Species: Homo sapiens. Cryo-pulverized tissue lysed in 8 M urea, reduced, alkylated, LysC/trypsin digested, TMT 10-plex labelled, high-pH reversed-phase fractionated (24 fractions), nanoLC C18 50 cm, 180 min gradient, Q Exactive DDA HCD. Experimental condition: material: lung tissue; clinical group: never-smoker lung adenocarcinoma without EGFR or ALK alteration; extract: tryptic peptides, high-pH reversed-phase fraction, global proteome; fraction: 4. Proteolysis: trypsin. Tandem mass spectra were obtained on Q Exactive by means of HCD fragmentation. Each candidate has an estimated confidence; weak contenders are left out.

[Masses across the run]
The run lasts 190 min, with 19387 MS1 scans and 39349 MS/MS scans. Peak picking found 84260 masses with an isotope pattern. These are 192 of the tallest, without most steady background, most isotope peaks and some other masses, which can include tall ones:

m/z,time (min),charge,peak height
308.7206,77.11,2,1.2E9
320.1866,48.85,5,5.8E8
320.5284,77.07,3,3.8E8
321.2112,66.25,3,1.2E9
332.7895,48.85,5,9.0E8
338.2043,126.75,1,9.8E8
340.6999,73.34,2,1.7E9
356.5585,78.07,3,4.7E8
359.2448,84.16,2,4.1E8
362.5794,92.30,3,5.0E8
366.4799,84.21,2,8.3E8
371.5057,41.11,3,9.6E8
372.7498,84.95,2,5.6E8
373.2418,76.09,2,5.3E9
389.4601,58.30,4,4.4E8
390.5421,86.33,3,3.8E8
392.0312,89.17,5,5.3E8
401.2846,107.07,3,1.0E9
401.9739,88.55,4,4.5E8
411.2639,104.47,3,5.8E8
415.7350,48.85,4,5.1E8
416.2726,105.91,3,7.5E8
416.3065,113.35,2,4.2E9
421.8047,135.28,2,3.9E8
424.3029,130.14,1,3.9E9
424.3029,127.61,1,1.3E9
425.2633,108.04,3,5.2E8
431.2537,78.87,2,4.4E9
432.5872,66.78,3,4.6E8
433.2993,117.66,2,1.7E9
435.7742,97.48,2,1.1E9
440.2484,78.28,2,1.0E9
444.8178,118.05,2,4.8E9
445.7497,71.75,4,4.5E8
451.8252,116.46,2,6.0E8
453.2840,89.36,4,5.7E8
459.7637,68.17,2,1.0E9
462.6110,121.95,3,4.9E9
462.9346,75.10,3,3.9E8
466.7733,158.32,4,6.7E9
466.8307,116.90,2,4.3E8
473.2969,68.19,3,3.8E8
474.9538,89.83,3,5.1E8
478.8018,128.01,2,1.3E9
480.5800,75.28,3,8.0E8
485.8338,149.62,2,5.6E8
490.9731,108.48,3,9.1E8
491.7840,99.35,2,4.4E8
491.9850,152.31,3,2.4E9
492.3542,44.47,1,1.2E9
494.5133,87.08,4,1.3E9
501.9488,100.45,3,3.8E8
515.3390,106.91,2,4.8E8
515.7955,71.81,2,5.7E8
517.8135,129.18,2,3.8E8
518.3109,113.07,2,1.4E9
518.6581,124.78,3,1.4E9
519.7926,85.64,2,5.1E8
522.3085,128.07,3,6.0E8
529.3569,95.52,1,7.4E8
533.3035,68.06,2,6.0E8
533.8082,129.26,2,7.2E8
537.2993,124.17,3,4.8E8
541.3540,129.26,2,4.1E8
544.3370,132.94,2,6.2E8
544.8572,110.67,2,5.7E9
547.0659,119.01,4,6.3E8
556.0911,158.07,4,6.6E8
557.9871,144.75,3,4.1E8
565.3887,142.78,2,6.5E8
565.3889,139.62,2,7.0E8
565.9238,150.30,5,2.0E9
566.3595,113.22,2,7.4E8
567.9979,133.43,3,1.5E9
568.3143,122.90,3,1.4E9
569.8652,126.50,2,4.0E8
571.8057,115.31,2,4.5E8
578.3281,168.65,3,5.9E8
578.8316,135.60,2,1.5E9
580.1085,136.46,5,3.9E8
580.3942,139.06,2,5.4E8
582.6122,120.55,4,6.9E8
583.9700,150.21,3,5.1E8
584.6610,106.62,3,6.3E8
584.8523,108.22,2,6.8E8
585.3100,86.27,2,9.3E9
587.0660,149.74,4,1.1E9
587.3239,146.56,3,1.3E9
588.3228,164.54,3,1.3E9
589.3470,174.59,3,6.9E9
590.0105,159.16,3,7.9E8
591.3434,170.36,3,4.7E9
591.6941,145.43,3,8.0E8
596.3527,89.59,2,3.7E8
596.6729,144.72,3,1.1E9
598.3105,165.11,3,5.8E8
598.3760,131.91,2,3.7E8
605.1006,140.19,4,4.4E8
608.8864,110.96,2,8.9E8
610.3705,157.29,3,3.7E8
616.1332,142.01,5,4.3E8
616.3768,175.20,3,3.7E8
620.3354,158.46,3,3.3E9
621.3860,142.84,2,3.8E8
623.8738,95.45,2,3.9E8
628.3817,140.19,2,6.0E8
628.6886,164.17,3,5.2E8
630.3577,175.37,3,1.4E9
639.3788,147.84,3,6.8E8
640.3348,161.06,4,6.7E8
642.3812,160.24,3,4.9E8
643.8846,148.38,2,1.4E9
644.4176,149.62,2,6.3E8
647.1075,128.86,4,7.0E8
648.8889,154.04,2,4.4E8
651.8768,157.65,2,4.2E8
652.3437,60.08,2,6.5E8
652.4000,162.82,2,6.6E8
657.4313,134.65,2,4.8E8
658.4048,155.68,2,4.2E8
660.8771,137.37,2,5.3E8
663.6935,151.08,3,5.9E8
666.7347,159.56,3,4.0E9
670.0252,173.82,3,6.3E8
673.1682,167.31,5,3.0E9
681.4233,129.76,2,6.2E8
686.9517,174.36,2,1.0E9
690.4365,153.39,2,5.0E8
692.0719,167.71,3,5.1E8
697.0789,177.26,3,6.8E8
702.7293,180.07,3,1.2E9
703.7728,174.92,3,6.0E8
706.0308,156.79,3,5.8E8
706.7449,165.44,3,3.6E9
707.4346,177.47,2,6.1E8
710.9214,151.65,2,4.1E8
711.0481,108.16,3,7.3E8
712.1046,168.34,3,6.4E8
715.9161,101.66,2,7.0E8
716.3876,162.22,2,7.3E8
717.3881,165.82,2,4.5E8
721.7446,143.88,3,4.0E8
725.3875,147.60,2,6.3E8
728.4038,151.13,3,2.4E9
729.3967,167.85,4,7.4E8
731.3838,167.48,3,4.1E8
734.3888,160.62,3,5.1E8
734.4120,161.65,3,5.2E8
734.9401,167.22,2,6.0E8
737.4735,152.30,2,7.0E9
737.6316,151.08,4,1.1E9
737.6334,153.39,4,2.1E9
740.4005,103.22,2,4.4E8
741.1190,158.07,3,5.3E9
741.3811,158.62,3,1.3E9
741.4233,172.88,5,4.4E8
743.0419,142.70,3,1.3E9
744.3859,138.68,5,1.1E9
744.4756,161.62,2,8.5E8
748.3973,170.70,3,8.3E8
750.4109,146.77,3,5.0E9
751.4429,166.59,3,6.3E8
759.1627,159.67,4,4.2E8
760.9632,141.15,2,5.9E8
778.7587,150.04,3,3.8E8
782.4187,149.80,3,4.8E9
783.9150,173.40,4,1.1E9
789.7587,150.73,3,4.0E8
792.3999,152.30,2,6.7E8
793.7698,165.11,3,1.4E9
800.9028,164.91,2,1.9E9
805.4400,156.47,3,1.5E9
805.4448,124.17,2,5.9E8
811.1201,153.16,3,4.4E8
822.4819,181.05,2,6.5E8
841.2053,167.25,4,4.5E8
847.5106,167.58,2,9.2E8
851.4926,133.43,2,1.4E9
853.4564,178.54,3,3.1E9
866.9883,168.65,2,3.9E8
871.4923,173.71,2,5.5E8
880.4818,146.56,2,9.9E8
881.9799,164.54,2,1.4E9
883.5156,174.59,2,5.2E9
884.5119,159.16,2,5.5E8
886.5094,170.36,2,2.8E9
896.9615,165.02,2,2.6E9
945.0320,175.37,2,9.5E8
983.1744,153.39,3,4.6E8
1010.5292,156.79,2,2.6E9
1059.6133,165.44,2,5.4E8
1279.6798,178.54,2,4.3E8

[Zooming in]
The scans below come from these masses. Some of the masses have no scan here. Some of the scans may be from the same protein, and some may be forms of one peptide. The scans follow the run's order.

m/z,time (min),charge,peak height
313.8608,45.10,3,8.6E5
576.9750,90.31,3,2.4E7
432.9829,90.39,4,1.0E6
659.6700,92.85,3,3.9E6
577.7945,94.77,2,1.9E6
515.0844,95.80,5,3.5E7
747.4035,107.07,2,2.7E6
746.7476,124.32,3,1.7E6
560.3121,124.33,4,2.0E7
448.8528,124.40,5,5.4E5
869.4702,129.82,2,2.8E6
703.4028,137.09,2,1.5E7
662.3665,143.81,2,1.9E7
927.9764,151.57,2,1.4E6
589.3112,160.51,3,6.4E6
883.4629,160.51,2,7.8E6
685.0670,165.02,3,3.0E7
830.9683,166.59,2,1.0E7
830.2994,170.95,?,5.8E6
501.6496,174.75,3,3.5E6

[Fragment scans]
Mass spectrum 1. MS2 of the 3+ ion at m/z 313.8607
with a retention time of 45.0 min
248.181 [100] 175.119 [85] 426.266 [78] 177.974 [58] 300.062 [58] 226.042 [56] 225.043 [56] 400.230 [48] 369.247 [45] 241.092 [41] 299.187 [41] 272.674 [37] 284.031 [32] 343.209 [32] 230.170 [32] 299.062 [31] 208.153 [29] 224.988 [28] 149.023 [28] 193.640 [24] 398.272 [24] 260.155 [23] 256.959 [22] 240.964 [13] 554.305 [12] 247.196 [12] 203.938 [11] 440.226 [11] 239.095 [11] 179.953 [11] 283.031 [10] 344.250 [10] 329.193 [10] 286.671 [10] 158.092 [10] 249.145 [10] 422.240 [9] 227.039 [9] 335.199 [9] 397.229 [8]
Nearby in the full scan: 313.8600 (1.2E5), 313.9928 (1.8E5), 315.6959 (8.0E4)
Labelled peaks: 175.12 is y1, 426.27 is b2-NH3, 400.23 is y4, 299.19 is b4^2+, 343.21 is y3, 230.17 is whole tag, 193.64 is b1^2+, 554.31 is y6, 158.09 is y1-NH3, 249.15 is y5^2+
Putative IDs:
  [TMT6plex]-RGPGPAR: near certain

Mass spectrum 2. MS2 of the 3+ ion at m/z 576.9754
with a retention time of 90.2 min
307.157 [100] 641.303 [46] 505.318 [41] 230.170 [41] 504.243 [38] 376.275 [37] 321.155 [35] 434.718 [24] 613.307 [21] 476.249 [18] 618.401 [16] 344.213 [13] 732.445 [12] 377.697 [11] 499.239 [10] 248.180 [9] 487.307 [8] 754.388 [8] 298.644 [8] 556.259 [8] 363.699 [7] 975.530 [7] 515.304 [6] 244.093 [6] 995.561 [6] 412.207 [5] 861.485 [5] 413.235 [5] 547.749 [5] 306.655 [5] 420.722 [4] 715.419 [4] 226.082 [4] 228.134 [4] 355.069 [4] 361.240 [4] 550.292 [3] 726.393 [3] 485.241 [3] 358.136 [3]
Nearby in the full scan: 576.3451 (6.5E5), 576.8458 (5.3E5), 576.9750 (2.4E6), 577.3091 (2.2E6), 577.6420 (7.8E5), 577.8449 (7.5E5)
Labelled peaks: 641.30 is b3, 505.32 is y2, 230.17 is whole tag, 504.24 is b2, 376.28 is y1, 321.16 is b3^2+, 434.72 is b5^2+, 613.31 is a3, 476.25 is a2, 618.40 is y3, 344.21 is b1, 732.45 is y4, 377.70 is b4^2+, 499.24 is b6^2+, 487.31 is y2-H2O, 754.39 is b4, 556.26 is b7^2+, 975.53 is y6, 244.09 is internal NE, 861.49 is y5, 547.75 is b7-NH3^2+, 715.42 is y4-NH3, 226.08 is internal NE-H2O, 228.13 is internal LN, 726.39 is a4, 358.14 is internal NEN
Putative IDs:
  [TMT6plex]-NC[Carbamidomethyl]HLNENIEK[TMT6plex]: near certain

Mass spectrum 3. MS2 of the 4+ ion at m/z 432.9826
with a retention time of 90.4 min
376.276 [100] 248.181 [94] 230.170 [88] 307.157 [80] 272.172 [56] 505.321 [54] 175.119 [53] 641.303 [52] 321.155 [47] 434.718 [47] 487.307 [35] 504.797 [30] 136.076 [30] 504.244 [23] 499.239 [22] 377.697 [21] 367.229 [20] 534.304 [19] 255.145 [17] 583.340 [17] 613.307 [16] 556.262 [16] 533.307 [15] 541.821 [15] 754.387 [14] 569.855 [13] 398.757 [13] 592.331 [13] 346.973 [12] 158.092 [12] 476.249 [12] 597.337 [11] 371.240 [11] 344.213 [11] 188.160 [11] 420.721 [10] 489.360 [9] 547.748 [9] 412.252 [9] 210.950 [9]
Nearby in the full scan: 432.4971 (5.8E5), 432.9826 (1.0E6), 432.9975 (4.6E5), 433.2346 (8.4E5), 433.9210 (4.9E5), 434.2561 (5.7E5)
Same neutral mass as scan 2, in a different charge state and at about the same time. Recurring here: that scan's b3^2+, b4, b4^2+, b5^2+, b6^2+, b7^2+, y1 and y2.
Labelled peaks: 376.28 is y1, 230.17 is whole tag, 505.32 is y2, 641.30 is b3, 321.16 is b3^2+, 434.72 is b5^2+, 487.31 is y2-H2O, 504.24 is b2, 499.24 is b6^2+, 377.70 is b4^2+, 613.31 is a3, 556.26 is b7^2+, 754.39 is b4, 476.25 is a2, 344.21 is b1, 547.75 is b7-NH3^2+
Putative IDs:
  [TMT6plex]-NC[Carbamidomethyl]HLNENIEK[TMT6plex]: near certain

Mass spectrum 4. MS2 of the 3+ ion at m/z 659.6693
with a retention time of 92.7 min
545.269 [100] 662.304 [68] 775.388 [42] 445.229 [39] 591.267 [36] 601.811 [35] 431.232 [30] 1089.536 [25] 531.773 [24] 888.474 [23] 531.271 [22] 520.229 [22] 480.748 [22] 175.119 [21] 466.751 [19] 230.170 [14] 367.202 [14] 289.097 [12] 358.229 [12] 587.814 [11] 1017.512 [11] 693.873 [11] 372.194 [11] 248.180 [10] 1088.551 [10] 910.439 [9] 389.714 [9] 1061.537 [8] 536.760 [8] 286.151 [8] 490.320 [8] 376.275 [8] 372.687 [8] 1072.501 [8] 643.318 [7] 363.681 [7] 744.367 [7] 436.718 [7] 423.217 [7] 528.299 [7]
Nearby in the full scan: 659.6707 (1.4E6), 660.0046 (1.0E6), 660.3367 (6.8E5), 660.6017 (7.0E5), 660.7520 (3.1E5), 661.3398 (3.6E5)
Labelled peaks: 545.27 is b7^2+, 662.30 is y6, 775.39 is y7, 445.23 is b5^2+, 591.27 is y5, 601.81 is b8^2+, 1089.54 is b7, 888.47 is y8, 520.23 is y4, 480.75 is b6^2+, 175.12 is y1, 230.17 is whole tag, 289.10 is internal C[Carbamidomethyl]Q, 1017.51 is y9, 693.87 is b10^2+, 372.19 is b4-H2O^2+, 1088.55 is y10, 1061.54 is a7, 536.76 is b7-NH3^2+, 286.15 is y2-NH3, 372.69 is b4-NH3^2+, 1072.50 is b7-NH3, 643.32 is b3-NH3, 744.37 is b4-NH3, 436.72 is b5-NH3^2+
Putative IDs:
  [TMT6plex]-RC[Carbamidomethyl]NTQAELLAAGC[Carbamidomethyl]QR: near certain

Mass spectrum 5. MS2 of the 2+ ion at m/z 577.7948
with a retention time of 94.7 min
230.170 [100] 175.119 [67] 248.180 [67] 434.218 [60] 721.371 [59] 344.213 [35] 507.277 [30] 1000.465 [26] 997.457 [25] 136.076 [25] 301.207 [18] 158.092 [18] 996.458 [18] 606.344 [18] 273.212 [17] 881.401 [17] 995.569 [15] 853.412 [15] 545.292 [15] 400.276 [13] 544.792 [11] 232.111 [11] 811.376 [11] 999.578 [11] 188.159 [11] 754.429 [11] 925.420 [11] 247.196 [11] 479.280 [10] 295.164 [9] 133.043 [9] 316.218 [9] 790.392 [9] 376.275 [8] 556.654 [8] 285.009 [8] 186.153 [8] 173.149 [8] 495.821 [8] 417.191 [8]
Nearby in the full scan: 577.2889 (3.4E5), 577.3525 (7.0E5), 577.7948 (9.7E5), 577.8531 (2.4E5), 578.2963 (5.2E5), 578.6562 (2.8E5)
Labelled peaks: 230.17 is whole tag, 175.12 is y1, 434.22 is y3, 721.37 is b4, 344.21 is b1, 507.28 is b2, 136.08 is immonium Y, 158.09 is y1-NH3, 606.34 is b3, 881.40 is b5, 853.41 is a5, 811.38 is y6, 479.28 is a2, 133.04 is immonium C(cam), 316.22 is a1, 417.19 is y3-NH3
Putative IDs:
  [TMT6plex]-NYVDC[Carbamidomethyl]VR: near certain

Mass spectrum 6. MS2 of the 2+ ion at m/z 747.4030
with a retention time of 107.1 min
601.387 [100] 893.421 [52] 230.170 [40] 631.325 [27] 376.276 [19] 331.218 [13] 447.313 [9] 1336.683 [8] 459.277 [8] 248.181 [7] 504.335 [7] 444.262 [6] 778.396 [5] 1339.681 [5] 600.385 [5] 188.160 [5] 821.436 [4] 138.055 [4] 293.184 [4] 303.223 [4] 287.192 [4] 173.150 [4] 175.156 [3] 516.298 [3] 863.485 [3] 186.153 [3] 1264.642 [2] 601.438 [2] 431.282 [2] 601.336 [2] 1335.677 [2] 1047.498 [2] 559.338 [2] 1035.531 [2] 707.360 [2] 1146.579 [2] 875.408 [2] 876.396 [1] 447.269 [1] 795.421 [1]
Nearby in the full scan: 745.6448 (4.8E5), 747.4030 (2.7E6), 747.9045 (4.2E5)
Labelled peaks: 601.39 is y4, 893.42 is b6, 230.17 is whole tag, 631.33 is b4, 376.28 is y1, 331.22 is b1, 447.31 is y2, 459.28 is b2, 504.34 is y3, 778.40 is b5, 303.22 is a1, 516.30 is b3, 863.49 is y6, 431.28 is a2, 1047.50 is b8, 1035.53 is y8, 875.41 is b6-H2O, 876.40 is b6-NH3
Putative IDs:
  [TMT6plex]-TQGDFDPGAK[TMT6plex]: near certain

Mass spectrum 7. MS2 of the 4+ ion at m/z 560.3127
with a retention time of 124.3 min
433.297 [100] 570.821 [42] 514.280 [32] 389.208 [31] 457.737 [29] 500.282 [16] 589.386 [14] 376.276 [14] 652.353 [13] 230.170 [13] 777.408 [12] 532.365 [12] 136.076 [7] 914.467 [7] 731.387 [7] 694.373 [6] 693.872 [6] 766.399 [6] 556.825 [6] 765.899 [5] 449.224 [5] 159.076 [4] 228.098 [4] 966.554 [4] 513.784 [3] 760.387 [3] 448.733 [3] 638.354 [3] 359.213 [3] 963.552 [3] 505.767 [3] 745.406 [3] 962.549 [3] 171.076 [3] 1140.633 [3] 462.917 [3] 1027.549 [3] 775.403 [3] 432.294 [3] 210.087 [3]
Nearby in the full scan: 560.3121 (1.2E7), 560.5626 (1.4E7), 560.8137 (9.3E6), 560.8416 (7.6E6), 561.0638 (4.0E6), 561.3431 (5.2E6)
Labelled peaks: 433.30 is y2, 570.82 is b7^2+, 514.28 is b6^2+, 389.21 is b4^2+, 457.74 is b5^2+, 589.39 is y4, 376.28 is y1, 652.35 is b8^2+, 230.17 is whole tag, 777.41 is b4, 532.37 is y3, 136.08 is immonium Y, 914.47 is b5, 731.39 is b10^2+, 694.37 is b9-H2O^2+ isotope, 693.87 is b9-H2O^2+, 766.40 is b11-H2O^2+ isotope, 765.90 is b11-H2O^2+, 449.22 is b5-NH3^2+, 159.08 is internal TG, 760.39 is b4-NH3, 448.73 is b5-H2O^2+, 359.21 is b1, 505.77 is b6-NH3^2+, 1140.63 is b7, 1027.55 is b6
Putative IDs:
  [TMT6plex]-ERFDHILYTGSTGVGK[TMT6plex]: near certain

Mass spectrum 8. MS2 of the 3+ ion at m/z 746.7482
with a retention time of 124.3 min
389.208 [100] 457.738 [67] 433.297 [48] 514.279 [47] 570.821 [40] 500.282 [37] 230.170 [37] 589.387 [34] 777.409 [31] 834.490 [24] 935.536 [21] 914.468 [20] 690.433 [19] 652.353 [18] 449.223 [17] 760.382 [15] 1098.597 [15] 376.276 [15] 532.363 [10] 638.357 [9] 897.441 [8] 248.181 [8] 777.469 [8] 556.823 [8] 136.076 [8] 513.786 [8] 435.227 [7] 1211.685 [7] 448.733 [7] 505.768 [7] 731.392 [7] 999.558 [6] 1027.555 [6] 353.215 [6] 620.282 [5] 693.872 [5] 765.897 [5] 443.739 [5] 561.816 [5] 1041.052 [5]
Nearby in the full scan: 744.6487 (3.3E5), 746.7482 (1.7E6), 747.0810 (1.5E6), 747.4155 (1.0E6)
Same neutral mass as scan 7, at another charge and at about the same time. Shared peaks include scan 7's b6^2+, b7^2+, b8^2+, b10^2+, y1, y2, y3 and y4.
Labelled peaks: 389.21 is b4^2+, 457.74 is b5^2+, 433.30 is y2, 514.28 is b6^2+, 570.82 is b7^2+, 230.17 is whole tag, 589.39 is y4, 777.41 is b4, 834.49 is y7, 935.54 is y8, 914.47 is b5, 690.43 is y5, 652.35 is b8^2+, 449.22 is b5-NH3^2+, 760.38 is b4-NH3, 1098.60 is y9, 376.28 is y1, 532.36 is y3, 897.44 is b5-NH3, 777.47 is y6, 136.08 is immonium Y, 435.23 is internal LYTG, 1211.69 is y10, 448.73 is b5-H2O^2+, 505.77 is b6-NH3^2+, 731.39 is b10^2+, 999.56 is a6, 1027.56 is b6, 693.87 is b9-H2O^2+, 765.90 is b11-H2O^2+, 561.82 is b7-H2O^2+
Putative IDs:
  [TMT6plex]-ERFDHILYTGSTGVGK[TMT6plex]: near certain

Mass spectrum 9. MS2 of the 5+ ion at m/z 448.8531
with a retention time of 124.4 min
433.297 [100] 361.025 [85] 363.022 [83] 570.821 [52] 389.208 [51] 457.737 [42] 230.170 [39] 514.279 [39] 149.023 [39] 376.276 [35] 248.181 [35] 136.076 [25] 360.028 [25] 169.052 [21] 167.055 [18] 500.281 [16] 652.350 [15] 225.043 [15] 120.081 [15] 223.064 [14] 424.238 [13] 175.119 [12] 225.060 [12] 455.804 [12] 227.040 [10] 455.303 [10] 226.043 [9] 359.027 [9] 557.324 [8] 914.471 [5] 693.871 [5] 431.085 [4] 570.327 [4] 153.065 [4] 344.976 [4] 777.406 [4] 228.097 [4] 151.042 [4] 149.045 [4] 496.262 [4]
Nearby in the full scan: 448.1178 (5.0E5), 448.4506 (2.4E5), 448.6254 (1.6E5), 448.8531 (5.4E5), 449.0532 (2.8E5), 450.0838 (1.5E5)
Labelled peaks: 433.30 is y2, 570.82 is b7^2+, 389.21 is b4^2+, 457.74 is b5^2+, 230.17 is whole tag, 514.28 is b6^2+, 376.28 is y1, 136.08 is immonium Y, 652.35 is b8^2+, 120.08 is immonium F, 914.47 is b5, 693.87 is b9-H2O^2+, 777.41 is b4
Putative IDs:
  [TMT6plex]-ERFDHILYTGSTGVGK[TMT6plex] selected as M+2: very likely

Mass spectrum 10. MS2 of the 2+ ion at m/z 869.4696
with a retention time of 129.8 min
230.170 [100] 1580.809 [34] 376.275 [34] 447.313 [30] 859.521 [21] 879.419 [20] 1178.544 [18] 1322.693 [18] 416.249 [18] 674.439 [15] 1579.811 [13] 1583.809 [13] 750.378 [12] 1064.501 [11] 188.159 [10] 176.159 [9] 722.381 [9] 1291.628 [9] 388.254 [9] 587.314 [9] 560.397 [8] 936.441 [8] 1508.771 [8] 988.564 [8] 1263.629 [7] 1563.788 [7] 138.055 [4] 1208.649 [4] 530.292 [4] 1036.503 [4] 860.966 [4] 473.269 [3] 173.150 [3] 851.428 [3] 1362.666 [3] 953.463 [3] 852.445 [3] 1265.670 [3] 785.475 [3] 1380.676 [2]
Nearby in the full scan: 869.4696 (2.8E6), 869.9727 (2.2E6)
Labelled peaks: 230.17 is whole tag, 376.28 is y1, 447.31 is y2, 859.52 is y6, 879.42 is b6, 1178.54 is b9, 1322.69 is y11, 416.25 is b1, 674.44 is y4, 750.38 is b5, 1064.50 is b8, 722.38 is a5, 1291.63 is b10, 388.25 is a1, 587.31 is b4, 560.40 is y3, 936.44 is b7, 988.56 is y7, 1263.63 is a10, 1208.65 is y9, 530.29 is b3, 1036.50 is a8, 473.27 is b2, 851.43 is a6, 1362.67 is b11, 1265.67 is y10, 785.48 is y5-NH3
Putative IDs:
  [TMT6plex]-WGGGYEGQNLAK[TMT6plex]: near certain

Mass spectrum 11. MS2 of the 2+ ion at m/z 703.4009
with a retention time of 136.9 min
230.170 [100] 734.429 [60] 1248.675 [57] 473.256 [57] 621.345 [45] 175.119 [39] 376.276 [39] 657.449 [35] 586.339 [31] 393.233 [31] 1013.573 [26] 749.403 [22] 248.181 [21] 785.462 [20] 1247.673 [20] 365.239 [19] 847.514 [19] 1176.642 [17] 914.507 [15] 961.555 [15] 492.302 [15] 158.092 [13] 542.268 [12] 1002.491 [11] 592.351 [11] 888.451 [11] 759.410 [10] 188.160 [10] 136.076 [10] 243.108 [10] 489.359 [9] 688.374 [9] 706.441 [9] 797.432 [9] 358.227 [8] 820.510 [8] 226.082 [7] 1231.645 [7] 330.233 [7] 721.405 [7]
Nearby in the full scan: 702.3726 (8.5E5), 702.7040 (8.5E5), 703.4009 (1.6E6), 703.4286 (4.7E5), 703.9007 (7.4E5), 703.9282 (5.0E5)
Labelled peaks: 230.17 is whole tag, 734.43 is b4, 621.35 is b3, 175.12 is y1, 393.23 is b1, 1013.57 is y9, 785.46 is y7, 365.24 is a1, 847.51 is b5, 914.51 is y8, 961.56 is b6, 492.30 is b2, 158.09 is y1-NH3, 542.27 is y5-NH3, 136.08 is immonium Y
Putative IDs:
  [TMT6plex]-YVELINQAAR: near certain
Probable co-eluting peptide: [TMT6plex]-QDLYPALK[TMT6plex], 2+, precursor 703.42. Ions: 376.28 is y1, 473.26 is b2, 489.36 is y2, 586.34 is b3, 657.45 is y4, 749.40 is b4, 820.51 is y5

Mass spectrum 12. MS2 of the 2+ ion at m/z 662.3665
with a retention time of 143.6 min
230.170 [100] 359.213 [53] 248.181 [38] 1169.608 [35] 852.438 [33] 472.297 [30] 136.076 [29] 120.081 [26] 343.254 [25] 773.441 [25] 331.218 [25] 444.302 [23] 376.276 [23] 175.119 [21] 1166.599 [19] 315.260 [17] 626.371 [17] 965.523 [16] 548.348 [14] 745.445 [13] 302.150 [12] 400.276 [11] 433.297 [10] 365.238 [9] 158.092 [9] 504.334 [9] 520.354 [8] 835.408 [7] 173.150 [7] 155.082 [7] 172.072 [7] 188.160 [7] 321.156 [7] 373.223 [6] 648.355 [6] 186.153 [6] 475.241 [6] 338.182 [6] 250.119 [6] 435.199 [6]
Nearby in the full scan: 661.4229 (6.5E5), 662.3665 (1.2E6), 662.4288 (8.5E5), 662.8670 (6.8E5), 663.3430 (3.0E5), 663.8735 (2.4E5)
Labelled peaks: 230.17 is whole tag, 359.21 is b1, 852.44 is y7, 472.30 is b2, 136.08 is immonium Y, 120.08 is immonium F, 773.44 is b5, 331.22 is a1, 444.30 is a2, 175.12 is y1, 626.37 is b4, 965.52 is y8, 745.45 is a5, 302.15 is internal PGF, 158.09 is y1-NH3, 835.41 is y7-NH3, 155.08 is internal PG, 321.16 is y2-NH3, 338.18 is y2, 435.20 is y3-NH3
Putative IDs:
  [TMT6plex]-ELPGFVNYR: near certain

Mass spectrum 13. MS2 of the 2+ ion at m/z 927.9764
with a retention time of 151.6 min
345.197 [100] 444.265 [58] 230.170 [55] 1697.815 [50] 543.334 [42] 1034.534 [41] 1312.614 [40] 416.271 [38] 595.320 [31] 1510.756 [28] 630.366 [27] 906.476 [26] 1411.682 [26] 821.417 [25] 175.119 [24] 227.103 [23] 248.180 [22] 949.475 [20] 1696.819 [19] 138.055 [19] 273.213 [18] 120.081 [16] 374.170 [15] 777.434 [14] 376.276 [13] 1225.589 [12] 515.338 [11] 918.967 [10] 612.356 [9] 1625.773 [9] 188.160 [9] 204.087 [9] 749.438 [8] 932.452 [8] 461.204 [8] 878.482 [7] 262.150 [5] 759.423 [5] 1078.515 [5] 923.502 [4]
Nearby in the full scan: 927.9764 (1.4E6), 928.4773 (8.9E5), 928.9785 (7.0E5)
Labelled peaks: 345.20 is b1, 444.27 is b2, 230.17 is whole tag, 543.33 is b3, 1034.53 is b7, 1312.61 is y11, 416.27 is a2, 595.32 is y5, 1510.76 is y13, 630.37 is b4, 906.48 is b6, 1411.68 is y12, 821.42 is y7, 175.12 is y1, 227.10 is internal PE, 949.48 is y8, 120.08 is immonium F, 374.17 is internal PEF, 777.43 is b5, 1225.59 is y10, 515.34 is a3, 918.97 is p-H2O^2+, 612.36 is b4-H2O, 749.44 is a5, 932.45 is y8-NH3, 461.20 is internal PEFS, 878.48 is a6, 262.15 is y2, 759.42 is b5-H2O, 1078.52 is y9
Putative IDs:
  [TMT6plex]-DVVSFEQPEFSVSR: near certain

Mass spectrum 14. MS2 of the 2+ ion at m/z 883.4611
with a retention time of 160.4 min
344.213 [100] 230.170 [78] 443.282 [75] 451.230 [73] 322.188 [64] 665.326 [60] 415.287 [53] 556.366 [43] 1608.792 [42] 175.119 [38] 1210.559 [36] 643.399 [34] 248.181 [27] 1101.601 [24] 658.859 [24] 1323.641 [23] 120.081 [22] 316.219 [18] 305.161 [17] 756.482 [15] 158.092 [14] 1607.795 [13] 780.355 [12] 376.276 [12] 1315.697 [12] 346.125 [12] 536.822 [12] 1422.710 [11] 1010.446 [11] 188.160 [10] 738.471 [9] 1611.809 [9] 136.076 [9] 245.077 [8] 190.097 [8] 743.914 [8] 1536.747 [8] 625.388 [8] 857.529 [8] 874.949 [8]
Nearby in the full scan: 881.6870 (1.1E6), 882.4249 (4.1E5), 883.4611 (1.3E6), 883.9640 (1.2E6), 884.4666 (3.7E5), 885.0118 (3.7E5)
Labelled peaks: 344.21 is b1, 230.17 is whole tag, 443.28 is b2, 451.23 is y3, 322.19 is y2, 665.33 is y5, 415.29 is a2, 556.37 is b3, 175.12 is y1, 1210.56 is y10, 643.40 is b4, 1101.60 is b8, 1323.64 is y11, 120.08 is immonium F, 316.22 is a1, 305.16 is y2-NH3, 756.48 is b5, 158.09 is y1-NH3, 780.36 is y6, 1315.70 is b10, 346.13 is internal TED, 1422.71 is y12, 1010.45 is y8, 738.47 is b5-H2O, 245.08 is internal ED, 625.39 is b4-H2O, 857.53 is b6, 874.95 is p-NH3^2+
Putative IDs:
  [TMT6plex]-NVISLTEDVDEFR: near certain

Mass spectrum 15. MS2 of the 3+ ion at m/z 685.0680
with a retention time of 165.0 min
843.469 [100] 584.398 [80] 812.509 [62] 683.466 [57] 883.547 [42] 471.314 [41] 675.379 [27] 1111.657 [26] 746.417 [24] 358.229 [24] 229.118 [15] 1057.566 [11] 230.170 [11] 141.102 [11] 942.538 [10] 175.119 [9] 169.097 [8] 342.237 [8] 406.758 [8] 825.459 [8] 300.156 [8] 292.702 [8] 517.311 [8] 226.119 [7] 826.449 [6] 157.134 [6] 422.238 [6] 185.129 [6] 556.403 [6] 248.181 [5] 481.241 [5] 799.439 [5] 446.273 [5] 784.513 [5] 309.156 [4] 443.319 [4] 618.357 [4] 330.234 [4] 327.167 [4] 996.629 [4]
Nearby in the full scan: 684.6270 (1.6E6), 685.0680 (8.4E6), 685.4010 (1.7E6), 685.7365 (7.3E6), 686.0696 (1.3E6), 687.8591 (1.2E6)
Labelled peaks: 843.47 is y9, 584.40 is b3, 812.51 is b5, 683.47 is b4, 883.55 is b6, 471.31 is b2, 675.38 is y7, 1111.66 is b8, 746.42 is y8, 358.23 is b1, 229.12 is internal VE, 1057.57 is y11, 230.17 is whole tag, 141.10 is internal PA-CO, 942.54 is y10, 175.12 is y1, 169.10 is internal PA, 825.46 is y9-H2O, 300.16 is internal VEA, 517.31 is y5, 226.12 is internal PAG, 826.45 is y9-NH3, 157.13 is internal AI-CO, 422.24 is y9^2+, 185.13 is internal AI, 556.40 is a3, 446.27 is y4, 784.51 is a5, 443.32 is a2, 618.36 is y6, 330.23 is a1, 327.17 is internal PAGT, 996.63 is b7
Putative IDs:
  [TMT6plex]-QLLVEAIDVPAGTATLGR: near certain

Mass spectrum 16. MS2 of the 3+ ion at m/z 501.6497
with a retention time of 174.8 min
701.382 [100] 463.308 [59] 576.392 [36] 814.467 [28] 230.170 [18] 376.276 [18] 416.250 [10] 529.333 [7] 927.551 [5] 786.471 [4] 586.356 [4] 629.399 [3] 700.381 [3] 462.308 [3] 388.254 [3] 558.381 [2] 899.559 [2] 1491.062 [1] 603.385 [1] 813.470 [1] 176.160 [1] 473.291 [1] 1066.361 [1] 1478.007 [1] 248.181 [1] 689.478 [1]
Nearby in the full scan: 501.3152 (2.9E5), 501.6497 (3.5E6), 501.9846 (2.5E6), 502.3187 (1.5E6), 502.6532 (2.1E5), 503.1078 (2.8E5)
Labelled peaks: 701.38 is b4, 463.31 is y2, 576.39 is y3, 814.47 is b5, 230.17 is whole tag, 376.28 is y1, 416.25 is b1, 529.33 is b2, 927.55 is b6, 786.47 is a5, 586.36 is b3, 388.25 is a1, 558.38 is y3-H2O, 899.56 is a6, 689.48 is y4
Putative IDs:
  [TMT6plex]-WLGDLILSK[TMT6plex]: near certain

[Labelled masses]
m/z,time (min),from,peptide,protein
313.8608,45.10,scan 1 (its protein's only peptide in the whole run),[TMT6plex]-RGPGPAR,CDAN1 (or a close relative) (rests on one peptide)
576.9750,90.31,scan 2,[TMT6plex]-NC[Carbamidomethyl]HLNENIEK[TMT6plex],IDI1 (or a close relative)
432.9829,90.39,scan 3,[TMT6plex]-NC[Carbamidomethyl]HLNENIEK[TMT6plex],IDI1 (or a close relative)
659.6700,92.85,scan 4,[TMT6plex]-RC[Carbamidomethyl]NTQAELLAAGC[Carbamidomethyl]QR,ITGB4
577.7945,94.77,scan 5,[TMT6plex]-NYVDC[Carbamidomethyl]VR,EED
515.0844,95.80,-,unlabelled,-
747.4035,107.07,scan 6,[TMT6plex]-TQGDFDPGAK[TMT6plex],ACE
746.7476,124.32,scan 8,[TMT6plex]-ERFDHILYTGSTGVGK[TMT6plex],ALDH3A1
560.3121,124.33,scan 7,[TMT6plex]-ERFDHILYTGSTGVGK[TMT6plex],ALDH3A1
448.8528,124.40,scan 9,[TMT6plex]-ERFDHILYTGSTGVGK[TMT6plex] selected as M+2,ALDH3A1
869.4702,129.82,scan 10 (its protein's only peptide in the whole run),[TMT6plex]-WGGGYEGQNLAK[TMT6plex],DGKA (rests on one peptide)
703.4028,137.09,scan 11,[TMT6plex]-YVELINQAAR,ACE
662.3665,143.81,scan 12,[TMT6plex]-ELPGFVNYR,MX1
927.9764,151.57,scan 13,[TMT6plex]-DVVSFEQPEFSVSR,ITGB4
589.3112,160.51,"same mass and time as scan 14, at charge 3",[TMT6plex]-NVISLTEDVDEFR,ITGB4
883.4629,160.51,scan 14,[TMT6plex]-NVISLTEDVDEFR,ITGB4
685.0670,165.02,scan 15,[TMT6plex]-QLLVEAIDVPAGTATLGR,ITGB4
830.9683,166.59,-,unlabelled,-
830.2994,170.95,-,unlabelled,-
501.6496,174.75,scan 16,[TMT6plex]-WLGDLILSK[TMT6plex],EED

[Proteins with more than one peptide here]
- Scans 4, 13, 14 and 15: 4 peptides of Integrin beta-4 (ITGB4, P16144). These scans cover residues 60-74, 205-217, 959-976 and 990-1003 of its 1822 residues.
- Scans 5 and 16: 2 peptides of Polycomb protein EED (EED, O75530). These scans cover residues 307-322 of its 441 residues.
- Scans 6 and 11: 2 peptides of Angiotensin-converting enzyme (ACE, P12821). These scans cover residues 805-814 and 1107-1116 of its 1306 residues.